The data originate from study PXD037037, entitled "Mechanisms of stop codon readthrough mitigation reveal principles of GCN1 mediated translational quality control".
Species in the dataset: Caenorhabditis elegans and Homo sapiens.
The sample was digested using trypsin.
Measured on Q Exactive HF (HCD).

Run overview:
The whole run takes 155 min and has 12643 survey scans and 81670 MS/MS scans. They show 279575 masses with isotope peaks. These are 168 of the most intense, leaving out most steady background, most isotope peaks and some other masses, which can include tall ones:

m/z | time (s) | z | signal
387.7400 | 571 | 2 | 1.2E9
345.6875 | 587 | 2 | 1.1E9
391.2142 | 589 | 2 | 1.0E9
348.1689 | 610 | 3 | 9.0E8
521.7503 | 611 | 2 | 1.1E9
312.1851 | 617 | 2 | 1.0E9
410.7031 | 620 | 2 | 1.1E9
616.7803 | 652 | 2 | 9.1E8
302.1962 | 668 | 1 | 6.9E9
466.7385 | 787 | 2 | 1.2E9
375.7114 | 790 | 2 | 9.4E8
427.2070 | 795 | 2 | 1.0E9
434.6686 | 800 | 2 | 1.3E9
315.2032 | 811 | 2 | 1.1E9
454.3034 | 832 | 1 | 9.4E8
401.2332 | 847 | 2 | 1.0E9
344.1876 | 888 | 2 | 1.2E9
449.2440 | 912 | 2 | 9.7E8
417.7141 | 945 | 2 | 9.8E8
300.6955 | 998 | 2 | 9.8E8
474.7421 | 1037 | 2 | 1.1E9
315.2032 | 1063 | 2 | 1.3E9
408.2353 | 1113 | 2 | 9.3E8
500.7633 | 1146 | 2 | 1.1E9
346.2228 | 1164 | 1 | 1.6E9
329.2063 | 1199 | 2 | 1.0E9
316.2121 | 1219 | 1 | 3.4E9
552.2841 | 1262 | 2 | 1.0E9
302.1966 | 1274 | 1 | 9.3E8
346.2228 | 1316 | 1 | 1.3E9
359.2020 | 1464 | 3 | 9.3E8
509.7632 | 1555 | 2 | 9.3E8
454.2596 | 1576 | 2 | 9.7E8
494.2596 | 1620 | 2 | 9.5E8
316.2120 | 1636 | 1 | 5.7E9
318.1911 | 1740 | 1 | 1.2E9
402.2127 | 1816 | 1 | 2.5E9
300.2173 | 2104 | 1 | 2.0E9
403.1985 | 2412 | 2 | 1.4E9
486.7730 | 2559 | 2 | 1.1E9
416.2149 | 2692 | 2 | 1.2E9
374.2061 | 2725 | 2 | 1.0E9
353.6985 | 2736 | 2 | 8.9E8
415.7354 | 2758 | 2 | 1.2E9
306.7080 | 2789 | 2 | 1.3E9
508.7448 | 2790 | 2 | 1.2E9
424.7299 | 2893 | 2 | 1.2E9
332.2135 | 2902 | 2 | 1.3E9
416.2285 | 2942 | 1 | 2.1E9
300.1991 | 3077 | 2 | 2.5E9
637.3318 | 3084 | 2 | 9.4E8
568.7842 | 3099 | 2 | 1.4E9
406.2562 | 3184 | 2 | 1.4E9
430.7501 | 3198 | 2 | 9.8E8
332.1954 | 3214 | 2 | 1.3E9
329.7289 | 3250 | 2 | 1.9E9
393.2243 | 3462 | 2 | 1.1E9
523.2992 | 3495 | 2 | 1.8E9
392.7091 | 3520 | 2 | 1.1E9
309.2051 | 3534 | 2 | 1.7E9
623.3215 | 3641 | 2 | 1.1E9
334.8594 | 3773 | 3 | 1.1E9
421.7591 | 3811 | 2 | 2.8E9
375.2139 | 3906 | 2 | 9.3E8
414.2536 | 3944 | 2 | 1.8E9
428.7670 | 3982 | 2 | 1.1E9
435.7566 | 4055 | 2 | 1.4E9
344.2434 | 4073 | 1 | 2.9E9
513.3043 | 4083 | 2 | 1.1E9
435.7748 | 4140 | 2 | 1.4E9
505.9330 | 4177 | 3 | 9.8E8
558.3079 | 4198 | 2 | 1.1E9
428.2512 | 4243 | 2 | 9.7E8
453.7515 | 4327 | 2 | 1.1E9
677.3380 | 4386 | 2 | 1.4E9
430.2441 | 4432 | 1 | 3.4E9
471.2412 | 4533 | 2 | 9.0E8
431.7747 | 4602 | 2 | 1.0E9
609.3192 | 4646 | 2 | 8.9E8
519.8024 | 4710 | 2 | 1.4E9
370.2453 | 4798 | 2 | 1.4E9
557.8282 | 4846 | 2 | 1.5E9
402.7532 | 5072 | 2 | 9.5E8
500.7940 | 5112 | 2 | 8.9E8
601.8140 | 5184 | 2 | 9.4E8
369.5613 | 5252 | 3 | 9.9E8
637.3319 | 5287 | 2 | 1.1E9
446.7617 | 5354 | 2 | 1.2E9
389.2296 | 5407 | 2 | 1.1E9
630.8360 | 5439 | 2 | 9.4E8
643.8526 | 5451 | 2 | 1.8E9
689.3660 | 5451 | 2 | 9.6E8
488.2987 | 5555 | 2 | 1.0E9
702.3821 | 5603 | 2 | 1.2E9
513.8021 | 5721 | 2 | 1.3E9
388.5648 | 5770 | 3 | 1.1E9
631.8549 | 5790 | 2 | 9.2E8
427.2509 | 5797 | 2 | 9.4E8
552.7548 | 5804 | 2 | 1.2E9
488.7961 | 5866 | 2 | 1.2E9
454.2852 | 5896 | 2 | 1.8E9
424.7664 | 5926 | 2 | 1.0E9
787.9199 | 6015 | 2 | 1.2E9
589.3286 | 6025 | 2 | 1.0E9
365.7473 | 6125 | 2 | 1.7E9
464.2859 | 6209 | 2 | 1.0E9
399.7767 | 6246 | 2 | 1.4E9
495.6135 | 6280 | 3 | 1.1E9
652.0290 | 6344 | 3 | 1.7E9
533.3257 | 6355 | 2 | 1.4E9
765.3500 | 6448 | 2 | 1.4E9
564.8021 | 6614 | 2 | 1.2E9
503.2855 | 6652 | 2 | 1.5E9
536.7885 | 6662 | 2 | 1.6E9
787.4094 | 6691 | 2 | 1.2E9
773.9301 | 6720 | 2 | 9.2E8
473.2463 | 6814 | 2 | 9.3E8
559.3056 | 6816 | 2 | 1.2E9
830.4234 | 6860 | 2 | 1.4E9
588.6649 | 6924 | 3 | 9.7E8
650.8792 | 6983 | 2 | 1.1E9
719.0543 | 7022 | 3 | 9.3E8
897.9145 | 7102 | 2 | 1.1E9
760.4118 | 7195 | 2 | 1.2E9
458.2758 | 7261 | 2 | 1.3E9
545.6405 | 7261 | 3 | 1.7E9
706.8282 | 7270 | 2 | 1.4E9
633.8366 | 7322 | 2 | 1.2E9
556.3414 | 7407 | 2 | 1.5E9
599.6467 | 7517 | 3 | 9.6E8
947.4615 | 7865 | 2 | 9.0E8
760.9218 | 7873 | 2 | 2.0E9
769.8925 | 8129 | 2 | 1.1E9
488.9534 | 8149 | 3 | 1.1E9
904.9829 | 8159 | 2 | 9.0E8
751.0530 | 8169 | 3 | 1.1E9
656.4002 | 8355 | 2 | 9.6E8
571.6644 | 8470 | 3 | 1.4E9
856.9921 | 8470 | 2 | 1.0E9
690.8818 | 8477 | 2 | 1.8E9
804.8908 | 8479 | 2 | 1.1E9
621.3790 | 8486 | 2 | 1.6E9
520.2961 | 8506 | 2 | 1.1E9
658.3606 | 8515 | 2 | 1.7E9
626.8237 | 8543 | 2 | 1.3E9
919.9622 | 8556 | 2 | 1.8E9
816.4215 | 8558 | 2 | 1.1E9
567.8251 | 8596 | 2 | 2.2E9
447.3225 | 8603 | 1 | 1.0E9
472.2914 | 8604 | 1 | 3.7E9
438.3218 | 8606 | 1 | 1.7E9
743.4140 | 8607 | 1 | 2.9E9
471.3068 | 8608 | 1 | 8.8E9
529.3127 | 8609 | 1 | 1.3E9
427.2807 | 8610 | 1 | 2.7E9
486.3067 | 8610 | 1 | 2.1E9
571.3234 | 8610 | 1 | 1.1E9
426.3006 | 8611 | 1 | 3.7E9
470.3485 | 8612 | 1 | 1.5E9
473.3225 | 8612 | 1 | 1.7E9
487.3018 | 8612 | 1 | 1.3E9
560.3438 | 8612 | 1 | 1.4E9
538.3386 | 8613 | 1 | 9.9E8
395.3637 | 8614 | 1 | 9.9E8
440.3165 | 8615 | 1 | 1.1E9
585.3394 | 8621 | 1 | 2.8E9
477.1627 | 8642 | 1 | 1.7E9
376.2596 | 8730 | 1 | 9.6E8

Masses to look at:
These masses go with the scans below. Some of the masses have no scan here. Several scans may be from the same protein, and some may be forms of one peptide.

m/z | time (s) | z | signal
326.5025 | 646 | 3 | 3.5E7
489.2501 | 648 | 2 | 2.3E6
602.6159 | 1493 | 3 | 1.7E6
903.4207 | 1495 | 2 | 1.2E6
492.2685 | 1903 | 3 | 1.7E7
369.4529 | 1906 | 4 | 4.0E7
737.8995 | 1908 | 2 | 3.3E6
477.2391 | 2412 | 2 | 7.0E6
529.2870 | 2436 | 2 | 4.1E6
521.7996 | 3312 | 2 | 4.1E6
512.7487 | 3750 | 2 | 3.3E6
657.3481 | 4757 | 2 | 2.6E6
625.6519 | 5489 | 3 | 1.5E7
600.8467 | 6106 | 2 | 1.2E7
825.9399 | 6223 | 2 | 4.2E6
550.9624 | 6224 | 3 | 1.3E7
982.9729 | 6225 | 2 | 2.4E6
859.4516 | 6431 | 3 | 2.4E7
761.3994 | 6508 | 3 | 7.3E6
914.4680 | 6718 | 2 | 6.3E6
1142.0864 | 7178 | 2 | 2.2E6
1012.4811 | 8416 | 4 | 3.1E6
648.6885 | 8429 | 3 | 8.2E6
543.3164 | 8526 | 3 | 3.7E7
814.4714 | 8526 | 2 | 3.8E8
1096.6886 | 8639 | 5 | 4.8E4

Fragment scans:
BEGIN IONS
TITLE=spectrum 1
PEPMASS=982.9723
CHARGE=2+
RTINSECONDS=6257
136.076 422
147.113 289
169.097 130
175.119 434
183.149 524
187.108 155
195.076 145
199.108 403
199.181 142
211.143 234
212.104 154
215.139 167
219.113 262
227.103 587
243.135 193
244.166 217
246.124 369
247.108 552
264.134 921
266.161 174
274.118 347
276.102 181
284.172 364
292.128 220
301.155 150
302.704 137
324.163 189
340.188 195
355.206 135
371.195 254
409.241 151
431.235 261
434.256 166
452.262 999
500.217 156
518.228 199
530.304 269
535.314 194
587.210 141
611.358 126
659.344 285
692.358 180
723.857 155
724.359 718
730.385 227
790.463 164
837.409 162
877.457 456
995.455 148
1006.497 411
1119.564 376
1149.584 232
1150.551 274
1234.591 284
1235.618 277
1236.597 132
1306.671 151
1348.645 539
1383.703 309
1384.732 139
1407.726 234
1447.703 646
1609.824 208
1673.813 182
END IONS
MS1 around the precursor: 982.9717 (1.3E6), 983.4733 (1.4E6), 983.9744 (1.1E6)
Annotation: 175.119 y1, 215.139 a2, 243.135 b2, 371.195 b3, 431.235 y3, 500.217 b4-18, 518.228 b4, 530.304 y4, 659.344 y5, 724.359 y12^2+, 730.385 y6, 877.457 y7, 1006.497 y8, 1119.564 y9, 1234.591 y10, 1348.645 y11, 1447.703 y12
Possible identities: {"IEQM[Oxidation]VNDLEFAEVQQR": "99%"}

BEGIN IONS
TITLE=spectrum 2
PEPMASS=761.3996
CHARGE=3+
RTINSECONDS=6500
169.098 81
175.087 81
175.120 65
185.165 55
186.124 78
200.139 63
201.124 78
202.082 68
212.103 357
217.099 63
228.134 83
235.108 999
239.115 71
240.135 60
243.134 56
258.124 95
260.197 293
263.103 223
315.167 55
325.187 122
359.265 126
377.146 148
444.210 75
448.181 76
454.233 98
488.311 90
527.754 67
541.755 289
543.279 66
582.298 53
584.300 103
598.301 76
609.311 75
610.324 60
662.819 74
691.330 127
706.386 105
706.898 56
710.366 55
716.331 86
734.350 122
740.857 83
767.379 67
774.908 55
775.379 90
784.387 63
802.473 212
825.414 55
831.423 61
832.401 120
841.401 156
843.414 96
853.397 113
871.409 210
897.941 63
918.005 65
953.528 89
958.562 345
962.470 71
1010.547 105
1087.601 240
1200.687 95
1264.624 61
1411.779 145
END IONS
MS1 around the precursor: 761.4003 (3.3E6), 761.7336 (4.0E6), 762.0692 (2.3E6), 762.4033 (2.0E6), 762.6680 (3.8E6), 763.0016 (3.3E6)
Annotation: 200.139 NI-28 internal, 202.082 SN internal, 212.103 PN internal, 228.134 NI internal, 235.108 a2, 239.115 TH internal, 243.134 IE internal, 260.197 y2, 263.103 b2, 315.167 SNL internal, 325.187 PNI internal, 359.265 y3, 377.146 b3, 444.210 SNLE internal, 448.181 b4, 454.233 PNIE internal, 488.311 y4, 541.755 b9^2+, 598.301 b10^2+, 610.324 PNIEGV internal, 662.819 b11^2+, 691.330 b12^2+, 706.386 y13^2+, 716.331 b6-18, 734.350 b6, 740.857 b13^2+, 775.379 b14-18^2+, 784.387 b14^2+, 802.473 y7, 832.401 b15-18^2+, 841.401 b15^2+, 843.414 a7, 853.397 b7-18, 871.409 b7, 897.941 b16^2+, 918.005 y16^2+, 953.528 y17^2+, 958.562 y9, 962.470 b17^2+, 1010.547 y18^2+, 1087.601 y10, 1200.687 y11, 1411.779 y13
Possible identities: {"DFNAK[Carbamidomethyl]THPNIEGVSNLEVIK": "70%", "something else": "30%"}

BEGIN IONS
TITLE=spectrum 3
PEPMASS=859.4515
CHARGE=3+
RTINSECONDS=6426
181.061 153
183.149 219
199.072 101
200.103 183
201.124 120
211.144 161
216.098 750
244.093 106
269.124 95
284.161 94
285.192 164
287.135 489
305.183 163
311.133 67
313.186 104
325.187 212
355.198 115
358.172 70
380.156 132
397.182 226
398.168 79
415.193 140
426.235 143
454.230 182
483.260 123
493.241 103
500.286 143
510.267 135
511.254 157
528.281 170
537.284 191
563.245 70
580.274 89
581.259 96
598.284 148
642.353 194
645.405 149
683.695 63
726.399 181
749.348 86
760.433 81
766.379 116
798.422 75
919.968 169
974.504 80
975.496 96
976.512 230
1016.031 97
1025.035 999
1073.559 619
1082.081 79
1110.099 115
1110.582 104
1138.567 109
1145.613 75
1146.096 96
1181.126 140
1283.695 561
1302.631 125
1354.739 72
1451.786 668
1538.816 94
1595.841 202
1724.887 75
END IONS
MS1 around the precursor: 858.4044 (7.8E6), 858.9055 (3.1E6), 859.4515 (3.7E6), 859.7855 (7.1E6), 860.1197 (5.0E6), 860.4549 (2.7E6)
Annotation: 183.149 LP-28 internal, 199.072 b2-17, 200.103 QA internal, 201.124 y2-17, 211.144 LP internal, 216.098 b2, 244.093 NE internal, 269.124 b3-18, 287.135 b3, 305.183 y3, 313.186 AAGL internal, 325.187 PLN internal, 358.172 b4, 397.182 b5-18, 398.168 b5-17, 415.193 b5, 454.230 PLNE internal, 500.286 a6, 510.267 b6-18, 511.254 b6-17, 528.281 b6, 537.284 y10^2+, 598.284 PLNEGS internal, 642.353 y12^2+, 645.405 y6, 726.399 y14^2+, 760.433 y7, 798.422 y16^2+, 919.968 y18^2+, 976.512 y9, 1016.031 y20-18^2+, 1025.035 y20^2+, 1073.559 y10, 1145.613 y23^2+, 1181.126 y24^2+, 1283.695 y12, 1354.739 y13, 1451.786 y14, 1538.816 y15, 1595.841 y16, 1724.887 y17
Possible identities: {"SQAAGLPLNEGSPAPLPSEDRAISAK": "99%"}

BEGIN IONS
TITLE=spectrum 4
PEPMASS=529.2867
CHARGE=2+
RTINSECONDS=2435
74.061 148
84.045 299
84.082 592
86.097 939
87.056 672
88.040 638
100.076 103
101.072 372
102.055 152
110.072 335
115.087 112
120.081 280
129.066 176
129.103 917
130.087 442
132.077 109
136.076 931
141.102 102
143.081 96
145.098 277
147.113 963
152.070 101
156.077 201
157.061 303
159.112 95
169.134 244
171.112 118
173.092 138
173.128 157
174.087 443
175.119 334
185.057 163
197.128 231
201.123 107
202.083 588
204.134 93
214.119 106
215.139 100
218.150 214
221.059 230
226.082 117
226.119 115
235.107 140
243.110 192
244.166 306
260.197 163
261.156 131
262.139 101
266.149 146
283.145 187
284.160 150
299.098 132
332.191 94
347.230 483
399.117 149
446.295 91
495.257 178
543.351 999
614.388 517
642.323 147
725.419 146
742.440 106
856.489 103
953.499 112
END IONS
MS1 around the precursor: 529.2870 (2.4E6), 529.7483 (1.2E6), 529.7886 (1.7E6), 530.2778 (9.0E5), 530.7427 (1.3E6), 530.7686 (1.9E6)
Annotation: 84.045 immonium Q-17, 84.082 immonium K-17, 86.097 immonium L/I, 87.056 a1, 101.072 immonium Q, 129.103 y1-18, 130.087 y1-17, 147.113 y1, 174.087 a2, 185.057 b2-17, 202.083 b2, 260.197 y2, 266.149 PVS-18 internal, 284.160 PVS internal, 299.098 b3-17, 347.230 y3, 446.295 y4, 543.351 y5, 614.388 y6, 725.419 y7-17, 742.440 y7, 856.489 y8
Possible identities: {"NSNQAPVSLK": "99%"}

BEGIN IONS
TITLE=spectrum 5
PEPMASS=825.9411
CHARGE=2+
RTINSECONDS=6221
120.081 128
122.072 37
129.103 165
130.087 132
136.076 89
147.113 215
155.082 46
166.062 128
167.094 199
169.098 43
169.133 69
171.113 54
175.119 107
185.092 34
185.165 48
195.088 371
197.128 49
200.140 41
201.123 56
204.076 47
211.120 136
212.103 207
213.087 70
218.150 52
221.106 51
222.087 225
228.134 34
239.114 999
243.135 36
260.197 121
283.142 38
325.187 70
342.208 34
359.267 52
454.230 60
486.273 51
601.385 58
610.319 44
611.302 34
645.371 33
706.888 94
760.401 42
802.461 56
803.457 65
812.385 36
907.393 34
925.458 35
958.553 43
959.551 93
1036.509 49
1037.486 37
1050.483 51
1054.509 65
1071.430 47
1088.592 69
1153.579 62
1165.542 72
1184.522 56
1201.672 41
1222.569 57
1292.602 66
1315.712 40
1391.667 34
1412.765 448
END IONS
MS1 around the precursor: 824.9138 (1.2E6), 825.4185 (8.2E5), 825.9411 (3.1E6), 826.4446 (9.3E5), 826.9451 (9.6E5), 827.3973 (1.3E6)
Annotation: 129.103 y1-18, 130.087 y1-17, 147.113 y1, 200.140 NI-28 internal, 211.120 a2, 212.103 PN internal, 221.106 b2-18, 228.134 NI internal, 239.114 b2, 243.135 IE internal, 260.197 y2, 325.187 PNI internal, 359.267 y3, 454.230 PNIE internal, 601.385 y5, 610.319 PNIEGV internal, 706.888 y13^2+, 803.457 y7, 959.551 y9, 1050.483 b10, 1088.592 y10, 1201.672 y11, 1292.602 b12, 1315.712 y12, 1391.667 b13, 1412.765 y13
Possible identities: {"THPNIEGVSN[Deamidated]LEVIK": "90%"}

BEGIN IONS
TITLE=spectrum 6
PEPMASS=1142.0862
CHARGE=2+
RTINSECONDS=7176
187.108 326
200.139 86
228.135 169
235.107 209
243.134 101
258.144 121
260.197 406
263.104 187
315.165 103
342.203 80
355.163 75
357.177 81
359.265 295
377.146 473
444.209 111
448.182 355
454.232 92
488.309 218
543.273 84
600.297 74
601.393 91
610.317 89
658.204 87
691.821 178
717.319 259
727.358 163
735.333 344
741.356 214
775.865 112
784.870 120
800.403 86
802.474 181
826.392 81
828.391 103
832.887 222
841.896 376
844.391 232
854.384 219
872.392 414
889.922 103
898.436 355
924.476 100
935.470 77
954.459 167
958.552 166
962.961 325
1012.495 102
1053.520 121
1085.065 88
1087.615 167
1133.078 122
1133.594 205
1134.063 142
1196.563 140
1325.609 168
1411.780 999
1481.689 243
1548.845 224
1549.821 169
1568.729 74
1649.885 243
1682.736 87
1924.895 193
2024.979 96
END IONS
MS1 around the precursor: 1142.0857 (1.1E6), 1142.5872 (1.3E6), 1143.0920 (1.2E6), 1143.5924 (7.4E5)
Against scan 5, the neutral mass is about 632.29 Da heavier. Recurring here: scan 5's y2, y3 and y5. Shifted by that mass: scan 5's b12 to 1924.895 (b17 here).
Annotation: 187.108 VS internal, 200.139 NI-28 internal, 228.135 NI internal, 235.107 a2, 243.134 IE internal, 258.144 AK[Carboxymethyl] internal, 260.197 y2, 263.104 b2, 315.165 SNL internal, 342.203 LEV internal, 357.177 NIE internal, 359.265 y3, 377.146 b3, 444.209 SNLE internal, 448.182 b4, 454.232 PNIE internal, 488.309 y4, 601.393 y5, 610.317 PNIEGV internal, 691.821 b12^2+, 717.319 b6-18, 735.333 b6, 741.356 b13^2+, 775.865 b14-18^2+, 784.870 b14^2+, 802.474 y7, 832.887 b15-18^2+, 841.896 b15^2+, 844.391 a7, 854.384 b7-18, 872.392 b7, 889.922 b16-17^2+, 898.436 b16^2+, 958.552 y9, 962.961 b17^2+, 1012.495 b18^2+, 1087.615 y10, 1133.078 parent-18^2+, 1196.563 b10, 1325.609 b11, 1411.780 y13, 1481.689 b13, 1548.845 y14, 1568.729 b14, 1649.885 y15, 1924.895 b17
Possible identities: {"DFNAK[Carboxymethyl]THPNIEGVSNLEVIK": "75%", "something else": "25%"}

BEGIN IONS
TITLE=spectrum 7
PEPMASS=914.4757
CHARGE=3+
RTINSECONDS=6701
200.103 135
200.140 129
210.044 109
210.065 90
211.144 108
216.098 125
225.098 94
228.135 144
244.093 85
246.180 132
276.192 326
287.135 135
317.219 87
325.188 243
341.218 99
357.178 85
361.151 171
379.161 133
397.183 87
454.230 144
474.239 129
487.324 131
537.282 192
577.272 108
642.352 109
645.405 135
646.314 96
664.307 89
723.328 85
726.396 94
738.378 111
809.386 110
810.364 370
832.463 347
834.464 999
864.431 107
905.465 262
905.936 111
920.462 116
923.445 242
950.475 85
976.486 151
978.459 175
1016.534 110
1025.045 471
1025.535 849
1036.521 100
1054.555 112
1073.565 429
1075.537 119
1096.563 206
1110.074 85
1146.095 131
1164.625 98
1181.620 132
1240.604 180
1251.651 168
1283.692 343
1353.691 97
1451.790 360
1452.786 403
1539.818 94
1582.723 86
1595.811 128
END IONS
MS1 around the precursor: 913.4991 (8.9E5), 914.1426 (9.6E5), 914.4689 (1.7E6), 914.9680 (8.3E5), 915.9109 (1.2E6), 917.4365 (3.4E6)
Annotation: 200.103 AAG internal, 200.140 y2-18, 287.135 SQA internal, 361.151 b3-18, 379.161 b3, 537.282 y10^2+, 642.352 y12^2+, 645.405 y6, 726.396 y14^2+, 920.462 y18^2+, 1016.534 y20-18^2+, 1025.535 y20^2+, 1073.565 y10, 1146.095 y23^2+, 1181.620 y24^2+, 1283.692 y12, 1451.790 y14, 1452.786 y14 13C, 1595.811 y16
Possible identities: {"YSQAAGLPLN[Deamidated]EGSPAPLPSEDRAISAK selected as M+1": "50%", "YSQAAGLPLNEGSPAPLPSEDRAISAK selected as M+2": "40%"}

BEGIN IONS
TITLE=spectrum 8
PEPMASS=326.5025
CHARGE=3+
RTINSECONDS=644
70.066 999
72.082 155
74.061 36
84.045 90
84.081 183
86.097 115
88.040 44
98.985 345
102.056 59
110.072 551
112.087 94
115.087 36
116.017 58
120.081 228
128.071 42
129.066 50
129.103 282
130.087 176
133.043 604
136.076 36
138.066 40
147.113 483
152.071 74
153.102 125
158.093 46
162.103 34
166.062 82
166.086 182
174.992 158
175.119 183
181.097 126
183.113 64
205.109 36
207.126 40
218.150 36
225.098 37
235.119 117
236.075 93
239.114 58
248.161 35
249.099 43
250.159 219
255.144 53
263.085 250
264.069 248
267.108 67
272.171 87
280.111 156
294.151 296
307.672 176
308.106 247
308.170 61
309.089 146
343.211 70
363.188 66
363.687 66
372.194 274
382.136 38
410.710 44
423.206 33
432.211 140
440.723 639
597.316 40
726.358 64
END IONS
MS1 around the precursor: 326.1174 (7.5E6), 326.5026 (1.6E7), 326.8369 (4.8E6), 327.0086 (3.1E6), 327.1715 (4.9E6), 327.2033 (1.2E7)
Annotation: 70.066 immonium P, 84.045 immonium E-18, 88.040 immonium D, 102.056 immonium E, 110.072 immonium H, 112.087 immonium R-17, 158.093 y1-17, 175.119 y1, 207.126 a2, 235.119 b2, 250.159 y4^2+, 255.144 y2-17, 272.171 y2, 294.151 y7^3+, 307.672 y5^2+, 343.211 y3, 363.188 y6-18^2+, 372.194 y6^2+, 382.136 HED internal, 432.211 y7-17^2+, 440.723 y7^2+, 597.316 y5-17, 726.358 y6-17
Possible identities: {"PHEDRAPR": "99%"}

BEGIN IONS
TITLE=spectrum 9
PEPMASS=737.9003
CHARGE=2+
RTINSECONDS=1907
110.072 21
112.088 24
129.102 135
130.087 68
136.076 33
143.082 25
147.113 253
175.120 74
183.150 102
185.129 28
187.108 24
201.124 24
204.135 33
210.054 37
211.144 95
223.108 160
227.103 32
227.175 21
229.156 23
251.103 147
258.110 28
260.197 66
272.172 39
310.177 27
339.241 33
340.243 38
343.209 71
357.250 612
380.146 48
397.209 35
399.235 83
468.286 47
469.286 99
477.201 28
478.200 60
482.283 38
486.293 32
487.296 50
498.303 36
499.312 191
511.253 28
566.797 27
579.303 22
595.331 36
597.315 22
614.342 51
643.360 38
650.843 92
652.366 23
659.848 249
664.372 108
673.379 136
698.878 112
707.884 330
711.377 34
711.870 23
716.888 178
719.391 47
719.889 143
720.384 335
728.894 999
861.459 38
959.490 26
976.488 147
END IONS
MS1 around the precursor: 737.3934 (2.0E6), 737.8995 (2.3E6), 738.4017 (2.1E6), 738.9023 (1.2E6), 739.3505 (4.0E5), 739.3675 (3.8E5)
Against scan 8, this peptide measures about 497.30 Da heavier. The peaks in common include that scan's y1, y2 and y3.
Annotation: 110.072 immonium H, 112.088 immonium R-17, 175.120 y1, 272.172 y2, 343.209 y3, 399.235 b3, 482.283 y4-17, 498.303 b4, 499.312 y4, 566.797 b9^2+, 597.315 y5-17, 614.342 y5, 650.843 b11^2+, 664.372 y11-18^2+, 673.379 y11^2+, 728.894 parent-18^2+, 861.459 b7, 959.490 y8-18, 976.488 b8
Possible identities: {"EIRVPHEDRAPR": "99%"}

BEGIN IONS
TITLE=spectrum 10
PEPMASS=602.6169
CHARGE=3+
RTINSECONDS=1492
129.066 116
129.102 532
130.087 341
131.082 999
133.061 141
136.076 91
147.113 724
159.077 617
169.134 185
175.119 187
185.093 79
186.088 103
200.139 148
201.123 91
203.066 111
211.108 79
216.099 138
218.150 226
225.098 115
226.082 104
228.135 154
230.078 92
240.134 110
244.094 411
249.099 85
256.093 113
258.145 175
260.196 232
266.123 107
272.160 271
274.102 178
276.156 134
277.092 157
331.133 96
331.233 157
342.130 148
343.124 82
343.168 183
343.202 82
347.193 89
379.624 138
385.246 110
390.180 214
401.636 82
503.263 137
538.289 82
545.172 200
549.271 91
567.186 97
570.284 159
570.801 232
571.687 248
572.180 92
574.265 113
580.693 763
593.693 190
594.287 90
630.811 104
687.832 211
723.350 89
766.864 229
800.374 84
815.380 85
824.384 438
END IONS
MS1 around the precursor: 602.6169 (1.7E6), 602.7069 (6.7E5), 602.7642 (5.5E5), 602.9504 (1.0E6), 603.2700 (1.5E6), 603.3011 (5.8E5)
Annotation: 129.102 y1-18, 130.087 y1-17, 131.082 a2, 147.113 y1, 159.077 b2, 256.093 b3-18, 258.145 y2-18, 274.102 b3, 276.156 y2, 343.124 b4-18, 347.193 y3, 574.265 y10^2+, 630.811 y11^2+, 687.832 y12^2+, 723.350 y13^2+, 766.864 y14^2+, 815.380 y15-18^2+, 824.384 y15^2+
Possible identities: {"SADSANLNASRDEQAEK": "99%"}

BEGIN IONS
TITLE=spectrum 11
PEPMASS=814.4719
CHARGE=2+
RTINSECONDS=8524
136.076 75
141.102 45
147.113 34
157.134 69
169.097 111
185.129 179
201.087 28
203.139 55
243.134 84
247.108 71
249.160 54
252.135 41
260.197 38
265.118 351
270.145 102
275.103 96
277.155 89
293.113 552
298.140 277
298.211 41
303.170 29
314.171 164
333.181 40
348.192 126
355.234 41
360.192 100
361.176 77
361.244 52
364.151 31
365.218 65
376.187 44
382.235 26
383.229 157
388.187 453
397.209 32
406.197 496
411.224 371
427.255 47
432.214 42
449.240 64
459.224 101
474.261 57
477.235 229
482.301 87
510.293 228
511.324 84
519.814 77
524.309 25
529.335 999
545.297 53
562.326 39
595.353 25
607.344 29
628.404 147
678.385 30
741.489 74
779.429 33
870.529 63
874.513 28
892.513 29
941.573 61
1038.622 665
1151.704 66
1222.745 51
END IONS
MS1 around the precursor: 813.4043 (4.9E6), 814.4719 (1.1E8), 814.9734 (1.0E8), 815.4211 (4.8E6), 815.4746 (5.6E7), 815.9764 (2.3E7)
Annotation: 136.076 immonium Y, 141.102 PA-28 internal, 147.113 y1, 157.134 LA-28 internal, 169.097 PA internal, 185.129 LA internal, 201.087 AE internal, 243.134 EI internal, 249.160 YL-28 internal, 252.135 PAT-18 internal, 260.197 y2, 265.118 a2, 270.145 PAT internal, 275.103 b2-18, 277.155 YL internal, 293.113 b2, 298.140 PAE internal, 298.211 LAL internal, 314.171 AEI internal, 348.192 YLA internal, 361.244 y3, 383.229 PATI internal, 388.187 b3-18, 406.197 b3, 411.224 LPAE internal, 427.255 y8-17^2+, 449.240 a4, 459.224 b4-18, 477.235 b4, 510.293 PAEIV internal, 511.324 y5-18, 519.814 y10^2+, 529.335 y5, 607.344 PAEIVP internal, 628.404 y6, 741.489 y7, 870.529 y8, 941.573 y9, 1038.622 y10, 1151.704 y11, 1222.745 y12
Possible identities: {"EYLALPAEIVPATIK": "99%"}

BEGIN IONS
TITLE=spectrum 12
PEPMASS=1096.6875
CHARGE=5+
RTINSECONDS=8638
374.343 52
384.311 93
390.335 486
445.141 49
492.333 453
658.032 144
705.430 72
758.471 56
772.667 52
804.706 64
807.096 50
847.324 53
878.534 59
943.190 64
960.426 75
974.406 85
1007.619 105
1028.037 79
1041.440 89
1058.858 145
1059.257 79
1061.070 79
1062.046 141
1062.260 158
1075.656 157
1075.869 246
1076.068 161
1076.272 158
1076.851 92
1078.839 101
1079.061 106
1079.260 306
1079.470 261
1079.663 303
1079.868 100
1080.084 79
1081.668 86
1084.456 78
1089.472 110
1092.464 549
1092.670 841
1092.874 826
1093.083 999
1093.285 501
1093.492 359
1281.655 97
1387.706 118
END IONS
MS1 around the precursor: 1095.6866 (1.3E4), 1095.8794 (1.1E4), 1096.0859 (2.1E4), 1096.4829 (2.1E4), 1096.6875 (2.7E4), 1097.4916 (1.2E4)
Annotation: no ion series assigned
Possible identities: no reliable match

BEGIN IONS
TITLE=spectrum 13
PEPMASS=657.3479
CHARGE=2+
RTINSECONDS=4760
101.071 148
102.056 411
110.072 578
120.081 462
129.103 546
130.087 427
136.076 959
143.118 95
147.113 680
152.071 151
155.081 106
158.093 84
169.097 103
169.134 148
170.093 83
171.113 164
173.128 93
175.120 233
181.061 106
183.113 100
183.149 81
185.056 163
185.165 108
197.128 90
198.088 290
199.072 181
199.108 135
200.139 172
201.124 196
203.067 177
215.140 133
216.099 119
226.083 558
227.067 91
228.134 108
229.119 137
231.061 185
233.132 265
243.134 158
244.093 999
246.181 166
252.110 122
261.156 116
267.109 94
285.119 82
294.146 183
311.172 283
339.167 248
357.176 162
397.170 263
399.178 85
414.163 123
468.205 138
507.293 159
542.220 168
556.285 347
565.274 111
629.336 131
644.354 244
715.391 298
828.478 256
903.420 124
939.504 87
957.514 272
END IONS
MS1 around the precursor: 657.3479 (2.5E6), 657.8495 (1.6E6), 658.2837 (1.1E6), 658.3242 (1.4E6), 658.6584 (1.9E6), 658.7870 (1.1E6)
Annotation: 102.056 a1, 110.072 immonium H, 120.081 immonium F, 129.103 y1-18, 130.087 y1-17, 147.113 y1, 200.139 NI-28 internal, 215.140 IE-28 internal, 216.099 a2, 226.083 b2-18, 227.067 b2-17, 228.134 NI internal, 243.134 IE internal, 244.093 b2, 246.181 y2, 252.110 HN internal, 339.167 b3-18, 357.176 b3, 399.178 HNF internal, 468.205 b4-18, 507.293 y4, 644.354 y5, 715.391 y6, 828.478 y7, 939.504 y8-18, 957.514 y8
Possible identities: {"ENIELAHNFVK": "99%"}

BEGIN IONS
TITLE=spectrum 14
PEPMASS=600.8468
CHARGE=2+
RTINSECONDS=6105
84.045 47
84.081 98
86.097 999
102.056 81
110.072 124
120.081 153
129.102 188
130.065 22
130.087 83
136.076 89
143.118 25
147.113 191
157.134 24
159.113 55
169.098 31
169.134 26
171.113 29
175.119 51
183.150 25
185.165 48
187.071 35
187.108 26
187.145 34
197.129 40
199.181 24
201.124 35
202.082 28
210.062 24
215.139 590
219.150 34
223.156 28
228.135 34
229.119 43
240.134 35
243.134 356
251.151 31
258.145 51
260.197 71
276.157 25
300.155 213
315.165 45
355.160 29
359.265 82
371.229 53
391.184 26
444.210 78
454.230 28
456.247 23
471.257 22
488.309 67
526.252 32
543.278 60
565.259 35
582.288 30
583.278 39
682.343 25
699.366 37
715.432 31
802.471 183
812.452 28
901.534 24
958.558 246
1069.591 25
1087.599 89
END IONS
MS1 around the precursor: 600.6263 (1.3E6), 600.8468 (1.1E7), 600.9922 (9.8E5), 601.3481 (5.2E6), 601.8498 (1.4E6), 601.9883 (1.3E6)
Relative to scan 5, the neutral mass is about 450.19 Da lighter. The peaks in common include scan 5's y1, y2 and y3.
Annotation: 84.045 immonium E-18, 84.081 immonium K-17, 86.097 immonium L/I, 102.056 immonium E, 129.102 y1-18, 130.087 y1-17, 147.113 y1, 159.113 VS-28 internal, 169.098 VS-18 internal, 187.071 EG internal, 187.108 VS internal, 201.124 EV-28 internal, 202.082 SN internal, 215.139 a2, 228.135 NL internal, 229.119 EV internal, 243.134 b2, 260.197 y2, 300.155 b3, 315.165 SNL internal, 359.265 y3, 444.210 SNLE internal, 456.247 NLEV internal, 488.309 y4, 582.288 b6-18, 583.278 b6-17, 715.432 y6, 802.471 y7, 901.534 y8, 958.558 y9, 1069.591 y10-18, 1087.599 y10
Possible identities: {"IEGVSNLEVIK": "99%"}

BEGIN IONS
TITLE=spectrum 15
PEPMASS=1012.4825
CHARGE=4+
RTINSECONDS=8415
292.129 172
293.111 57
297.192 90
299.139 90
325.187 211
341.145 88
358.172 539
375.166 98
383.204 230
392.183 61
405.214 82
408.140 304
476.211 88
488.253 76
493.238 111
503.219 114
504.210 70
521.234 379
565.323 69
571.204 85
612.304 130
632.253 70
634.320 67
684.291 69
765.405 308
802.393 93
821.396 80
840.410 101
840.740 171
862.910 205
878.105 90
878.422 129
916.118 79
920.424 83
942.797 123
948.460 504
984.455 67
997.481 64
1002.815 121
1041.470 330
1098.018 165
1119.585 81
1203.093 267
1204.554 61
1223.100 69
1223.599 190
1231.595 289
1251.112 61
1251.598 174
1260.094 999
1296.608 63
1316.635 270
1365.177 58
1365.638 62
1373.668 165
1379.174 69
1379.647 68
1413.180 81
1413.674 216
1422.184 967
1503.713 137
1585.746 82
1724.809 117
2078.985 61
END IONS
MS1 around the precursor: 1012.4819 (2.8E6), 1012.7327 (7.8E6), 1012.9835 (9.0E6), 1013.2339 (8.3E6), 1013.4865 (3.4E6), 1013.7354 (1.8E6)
Annotation: 292.129 QY internal, 293.111 EY internal, 325.187 PNI internal, 341.145 b3-17, 358.172 b3, 375.166 YPN internal, 383.204 y6^2+, 392.183 YID internal, 405.214 QYI internal, 408.140 DEY internal, 488.253 YPNI internal, 493.238 a4, 503.219 b4-18, 504.210 b4-17, 521.234 b4, 565.323 y4, 571.204 DEYY internal, 612.304 y10^2+, 634.320 b5, 765.405 y6, 802.393 y20^3+, 821.396 y21^3+, 840.410 y22^3+, 840.740 y22^3+ 13C, 862.910 y14^2+, 878.105 y23^3+, 916.118 y24^3+, 920.424 y15^2+, 948.460 y25^3+, 984.455 y16^2+, 1002.815 y26^3+, 1041.470 b8, 1098.018 y18^2+, 1203.093 y20^2+, 1223.100 y21-17^2+, 1223.599 y10, 1231.595 y21^2+, 1251.112 y22-18^2+, 1251.598 y22-17^2+, 1260.094 y22^2+, 1316.635 y23^2+, 1365.177 y24-17^2+, 1373.668 y24^2+, 1413.180 y25-18^2+, 1413.674 y25-17^2+, 1422.184 y25^2+, 1503.713 y26^2+, 1585.746 b13, 1724.809 y14
Possible identities: {"TQQYIDEYYPNIGGPLLNQDKEEDELTDAESFRR": "99%"}

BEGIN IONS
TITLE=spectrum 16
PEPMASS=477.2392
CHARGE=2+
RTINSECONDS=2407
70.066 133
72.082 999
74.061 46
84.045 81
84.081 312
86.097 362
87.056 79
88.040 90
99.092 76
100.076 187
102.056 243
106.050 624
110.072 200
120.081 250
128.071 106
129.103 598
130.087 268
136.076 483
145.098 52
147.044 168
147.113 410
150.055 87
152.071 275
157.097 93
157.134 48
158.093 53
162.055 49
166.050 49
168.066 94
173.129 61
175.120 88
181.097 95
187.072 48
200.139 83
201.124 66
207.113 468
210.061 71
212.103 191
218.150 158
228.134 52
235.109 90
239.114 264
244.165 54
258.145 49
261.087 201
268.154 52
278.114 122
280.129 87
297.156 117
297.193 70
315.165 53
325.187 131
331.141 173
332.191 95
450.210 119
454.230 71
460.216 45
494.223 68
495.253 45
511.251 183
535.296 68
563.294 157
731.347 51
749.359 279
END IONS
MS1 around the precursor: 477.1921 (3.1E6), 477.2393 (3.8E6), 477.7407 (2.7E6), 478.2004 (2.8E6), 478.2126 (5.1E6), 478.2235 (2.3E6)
Annotation: 70.066 immonium P, 72.082 immonium V, 74.061 a1, 84.045 immonium E-18, 86.097 immonium L/I, 87.056 immonium N, 88.040 y1-18, 102.056 immonium E, 106.050 y1, 110.072 immonium H, 239.114 b2, 325.187 PNI internal, 450.210 b4, 454.230 PNIE internal, 511.251 PNIEG internal, 535.296 a5, 563.294 b5, 731.347 b7-18, 749.359 b7
Possible identities: {"THPNIEGVS": "98%"}

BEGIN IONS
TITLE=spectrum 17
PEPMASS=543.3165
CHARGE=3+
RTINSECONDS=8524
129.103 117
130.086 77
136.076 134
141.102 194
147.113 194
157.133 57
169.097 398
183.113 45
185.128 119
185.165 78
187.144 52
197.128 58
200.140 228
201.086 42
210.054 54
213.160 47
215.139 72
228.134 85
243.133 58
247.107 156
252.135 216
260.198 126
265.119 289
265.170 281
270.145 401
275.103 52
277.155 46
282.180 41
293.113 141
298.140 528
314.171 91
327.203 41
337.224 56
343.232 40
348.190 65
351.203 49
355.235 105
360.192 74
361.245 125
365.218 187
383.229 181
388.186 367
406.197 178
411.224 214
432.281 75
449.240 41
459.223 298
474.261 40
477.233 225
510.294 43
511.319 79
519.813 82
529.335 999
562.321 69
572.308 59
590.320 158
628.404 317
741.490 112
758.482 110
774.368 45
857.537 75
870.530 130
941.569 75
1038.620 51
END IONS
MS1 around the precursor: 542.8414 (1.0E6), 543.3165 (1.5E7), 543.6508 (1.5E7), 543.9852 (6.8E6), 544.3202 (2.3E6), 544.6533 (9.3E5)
The same neutral mass as scan 11, in a different charge state and at about the same time. Shared peaks include scan 11's y3, y5, y6, y7, y8, y9, y10 and y10^2+.
Annotation: 129.103 y1-18, 130.086 y1-17, 136.076 immonium Y, 141.102 PA-28 internal, 147.113 y1, 157.133 LA-28 internal, 169.097 PA internal, 185.128 LA internal, 185.165 IV-28 internal, 187.144 TI-28 internal, 197.128 VP internal, 201.086 AE internal, 213.160 IV internal, 215.139 TI internal, 243.133 EI internal, 252.135 PAT-18 internal, 260.198 y2, 265.119 a2, 265.170 y5^2+, 270.145 PAT internal, 275.103 b2-18, 277.155 YL internal, 282.180 ALP internal, 293.113 b2, 298.140 PAE internal, 314.171 AEI internal, 343.232 y3-18, 348.190 YLA internal, 361.245 y3, 383.229 PATI internal, 388.186 b3-18, 406.197 b3, 411.224 LPAE internal, 432.281 y4, 449.240 a4, 459.223 b4-18, 477.233 b4, 510.294 PAEIV internal, 511.319 y5-18, 519.813 y10^2+, 529.335 y5, 562.321 a5, 572.308 b5-18, 590.320 b5, 628.404 y6, 741.490 y7, 870.530 y8, 941.569 y9, 1038.620 y10
Possible identities: {"EYLALPAEIVPATIK": "99%"}

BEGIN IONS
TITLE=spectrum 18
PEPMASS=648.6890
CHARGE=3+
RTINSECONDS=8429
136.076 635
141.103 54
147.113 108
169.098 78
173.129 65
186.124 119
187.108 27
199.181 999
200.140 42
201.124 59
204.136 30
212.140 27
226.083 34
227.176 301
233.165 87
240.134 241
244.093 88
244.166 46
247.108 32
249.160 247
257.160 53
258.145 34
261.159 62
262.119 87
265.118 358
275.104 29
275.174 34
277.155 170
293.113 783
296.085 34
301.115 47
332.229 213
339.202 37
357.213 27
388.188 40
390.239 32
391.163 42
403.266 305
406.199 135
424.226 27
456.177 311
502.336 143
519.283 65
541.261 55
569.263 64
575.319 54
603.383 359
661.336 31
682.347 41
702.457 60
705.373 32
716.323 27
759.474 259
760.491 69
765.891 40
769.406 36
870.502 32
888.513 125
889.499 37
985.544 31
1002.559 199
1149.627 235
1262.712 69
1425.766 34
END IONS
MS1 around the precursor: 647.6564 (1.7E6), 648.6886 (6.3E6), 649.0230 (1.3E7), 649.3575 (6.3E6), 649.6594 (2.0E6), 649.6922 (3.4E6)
Annotation: 136.076 immonium Y, 173.129 VT-28 internal, 186.124 y1-18, 187.108 y1-17, 199.181 a2, 200.140 AK internal, 201.124 VT internal, 204.136 y1, 226.083 NE-18 internal, 227.176 b2, 233.165 LF-28 internal, 240.134 GVT-18 internal, 244.093 NE internal, 249.160 IY-28 internal, 258.145 GVT internal, 261.159 LF internal, 262.119 FN internal, 265.118 YE-28 internal, 275.104 YE-18 internal, 277.155 IY internal, 293.113 YE internal, 301.115 NEG internal, 332.229 y2, 357.213 GVTV internal, 388.188 IYE-18 internal, 390.239 b3, 391.163 FNE internal, 403.266 y3, 406.199 IYE internal, 424.226 YLF internal, 456.177 YEY internal, 502.336 y4, 519.283 b4, 569.263 IYEY internal, 575.319 y10^2+, 603.383 y5, 682.347 b5, 702.457 y6, 759.474 y7, 769.406 y13-17^2+, 870.502 y8-18, 888.513 y8, 1002.559 y9, 1149.627 y10, 1262.712 y11, 1425.766 y12
Possible identities: {"LIYEYLFNEGVTVAKK[Carbamidomethyl]": "60%", "LIYEYLFNEGVTVAK[Carbamidomethyl]K": "15%", "something else": "25%"}

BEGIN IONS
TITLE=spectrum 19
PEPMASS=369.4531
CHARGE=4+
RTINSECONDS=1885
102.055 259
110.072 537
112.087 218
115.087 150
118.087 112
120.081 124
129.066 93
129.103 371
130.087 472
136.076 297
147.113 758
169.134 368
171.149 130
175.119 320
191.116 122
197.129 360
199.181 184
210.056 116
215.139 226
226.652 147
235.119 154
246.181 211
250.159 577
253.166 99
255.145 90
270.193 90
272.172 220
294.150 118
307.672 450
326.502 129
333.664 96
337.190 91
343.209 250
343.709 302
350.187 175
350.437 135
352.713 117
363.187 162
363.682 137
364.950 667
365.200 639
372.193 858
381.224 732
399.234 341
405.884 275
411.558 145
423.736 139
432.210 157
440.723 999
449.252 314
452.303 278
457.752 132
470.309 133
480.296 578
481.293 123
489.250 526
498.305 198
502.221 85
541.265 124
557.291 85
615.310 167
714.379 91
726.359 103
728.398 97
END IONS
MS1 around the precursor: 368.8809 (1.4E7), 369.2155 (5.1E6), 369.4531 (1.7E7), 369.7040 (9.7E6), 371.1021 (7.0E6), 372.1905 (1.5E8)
Same neutral mass as scan 9, in a different charge state and at about the same time. The peaks in common include scan 9's b3, b4, y1, y2 and y3.
Annotation: 102.055 a1, 110.072 immonium H, 112.087 immonium R-17, 169.134 VP-28 internal, 175.119 y1, 191.116 b3-18^2+, 197.129 VP internal, 215.139 a2, 235.119 PH internal, 250.159 y4^2+, 255.145 y2-17, 270.193 IR internal, 272.172 y2, 294.150 y7^3+, 307.672 y5^2+, 326.502 y8^3+, 337.190 y11^4+, 343.209 y3, 363.187 y6-18^2+, 363.682 y6-17^2+, 364.950 parent-18^4+, 365.200 parent-18^4+ 13C, 372.193 y6^2+, 381.224 b3-18, 399.234 b3, 411.558 y10^3+, 432.210 y7-17^2+, 440.723 y7^2+, 449.252 y11^3+, 470.309 a4, 480.296 b4-18, 489.250 y8^2+, 498.305 b4, 726.359 y6-17
Possible identities: {"EIRVPHEDRAPR": "99%"}

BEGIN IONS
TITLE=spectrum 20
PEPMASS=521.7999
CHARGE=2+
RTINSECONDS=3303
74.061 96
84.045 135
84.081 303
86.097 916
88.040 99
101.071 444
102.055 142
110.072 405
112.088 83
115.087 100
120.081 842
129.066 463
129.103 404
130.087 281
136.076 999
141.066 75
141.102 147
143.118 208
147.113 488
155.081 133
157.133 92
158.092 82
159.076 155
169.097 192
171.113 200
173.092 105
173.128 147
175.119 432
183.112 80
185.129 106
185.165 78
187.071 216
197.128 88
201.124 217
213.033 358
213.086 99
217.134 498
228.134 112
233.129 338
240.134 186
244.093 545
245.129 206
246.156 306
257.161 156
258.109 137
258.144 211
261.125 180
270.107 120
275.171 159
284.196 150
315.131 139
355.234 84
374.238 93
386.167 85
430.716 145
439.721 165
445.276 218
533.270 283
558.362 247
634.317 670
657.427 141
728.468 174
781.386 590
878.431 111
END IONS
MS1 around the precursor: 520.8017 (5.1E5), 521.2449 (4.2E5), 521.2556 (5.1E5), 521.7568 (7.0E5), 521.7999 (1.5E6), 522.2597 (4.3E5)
Annotation: 84.045 immonium Q-17, 84.081 immonium K-17, 86.097 immonium L/I, 88.040 immonium D, 101.071 a2, 129.066 b2, 129.103 y1-18, 130.087 y1-17, 147.113 y1, 244.093 b3, 257.161 y2-18, 258.109 ADA internal, 258.144 y2-17, 275.171 y2, 284.196 AVI internal, 315.131 b4, 355.234 AAVI internal, 374.238 y3, 386.167 b5, 445.276 y4, 558.362 y5, 657.427 y6, 728.468 y7
Possible identities: {"GADAAVIAVQK": "99%"}

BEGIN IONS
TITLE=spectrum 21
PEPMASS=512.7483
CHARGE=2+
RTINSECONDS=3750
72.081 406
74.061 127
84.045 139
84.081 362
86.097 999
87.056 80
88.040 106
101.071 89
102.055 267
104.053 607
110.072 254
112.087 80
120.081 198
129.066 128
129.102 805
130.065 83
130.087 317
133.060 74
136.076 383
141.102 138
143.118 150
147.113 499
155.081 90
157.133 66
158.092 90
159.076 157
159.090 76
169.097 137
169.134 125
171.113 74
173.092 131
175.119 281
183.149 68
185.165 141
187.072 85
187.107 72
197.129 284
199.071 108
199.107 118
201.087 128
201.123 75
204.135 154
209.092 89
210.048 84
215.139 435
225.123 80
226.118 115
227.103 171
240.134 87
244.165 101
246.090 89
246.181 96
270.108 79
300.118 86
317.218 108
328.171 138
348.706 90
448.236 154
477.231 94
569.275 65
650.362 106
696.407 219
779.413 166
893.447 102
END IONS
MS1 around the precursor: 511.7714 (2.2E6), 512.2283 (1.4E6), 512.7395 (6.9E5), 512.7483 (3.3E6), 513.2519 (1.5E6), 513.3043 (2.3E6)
Annotation: 74.061 immonium T, 84.045 immonium E-18, 86.097 immonium L/I, 87.056 immonium N, 102.055 immonium E, 104.053 immonium M, 112.087 immonium R-17, 120.081 immonium F, 158.092 y1-17, 175.119 y1, 246.090 b2, 650.362 y5, 893.447 y7
Possible identities: {"MNENFITR": "95%"}

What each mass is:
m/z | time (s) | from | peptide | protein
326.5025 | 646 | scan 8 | PHEDRAPR | rps-10
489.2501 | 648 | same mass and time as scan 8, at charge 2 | PHEDRAPR | rps-10
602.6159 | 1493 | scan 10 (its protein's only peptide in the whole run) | SADSANLNASRDEQAEK | F25B5.6 (rests on one peptide)
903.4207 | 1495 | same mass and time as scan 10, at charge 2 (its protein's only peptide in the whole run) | SADSANLNASRDEQAEK | F25B5.6 (rests on one peptide)
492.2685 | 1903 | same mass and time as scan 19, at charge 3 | EIRVPHEDRAPR | rps-10
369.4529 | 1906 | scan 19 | EIRVPHEDRAPR | rps-10
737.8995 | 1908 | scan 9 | EIRVPHEDRAPR | rps-10
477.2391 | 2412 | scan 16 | THPNIEGVS | rps-10
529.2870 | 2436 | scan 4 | NSNQAPVSLK | DUF1014-domain-containing protein (Q95Y11)
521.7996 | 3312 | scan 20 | GADAAVIAVQK | pas-1
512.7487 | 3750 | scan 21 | MNENFITR | pkc-2
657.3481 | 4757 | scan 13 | ENIELAHNFVK | cra-1
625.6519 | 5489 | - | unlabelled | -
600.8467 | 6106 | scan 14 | IEGVSNLEVIK | rps-10
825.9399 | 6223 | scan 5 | THPNIEGVSN[Deamidated]LEVIK | rps-10
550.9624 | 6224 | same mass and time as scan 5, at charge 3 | THPNIEGVSN[Deamidated]LEVIK | rps-10
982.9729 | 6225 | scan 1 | IEQM[Oxidation]VNDLEFAEVQQR | vps-20
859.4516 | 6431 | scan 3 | SQAAGLPLNEGSPAPLPSEDRAISAK | mrpl-12
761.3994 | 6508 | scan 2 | DFNAK[Carbamidomethyl]THPNIEGVSNLEVIK (uncertain) | rps-10, if the peptide is right
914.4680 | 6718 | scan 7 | YSQAAGLPLN[Deamidated]EGSPAPLPSEDRAISAK selected as M+1 (uncertain) | mrpl-12
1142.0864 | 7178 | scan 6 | DFNAK[Carboxymethyl]THPNIEGVSNLEVIK (uncertain) | rps-10, if the peptide is right
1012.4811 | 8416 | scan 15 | TQQYIDEYYPNIGGPLLNQDKEEDELTDAESFRR | mtch-1
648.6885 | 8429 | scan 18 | LIYEYLFNEGVTVAKK[Carbamidomethyl] (uncertain) | rps-10, if the peptide is right
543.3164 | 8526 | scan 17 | EYLALPAEIVPATIK | rps-10
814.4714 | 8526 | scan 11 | EYLALPAEIVPATIK | rps-10
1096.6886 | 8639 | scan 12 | unlabelled | -

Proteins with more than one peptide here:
- Scans 3 and 7: 2 peptides of Mitochondrial Ribosomal Protein, Large (mrpl-12, O18180). These scans cover residues 19-45 of its 173 residues.
- Scans 5, 8, 9, 11, 14, 16, 17 and 19: 6 peptides of Plectin/eS10 N-terminal domain-containing protein (rps-10, O01869). These scans cover residues 31-45, 79-93 and 98-109 of its 149 residues. Scans 2, 6 and 18 may belong here too.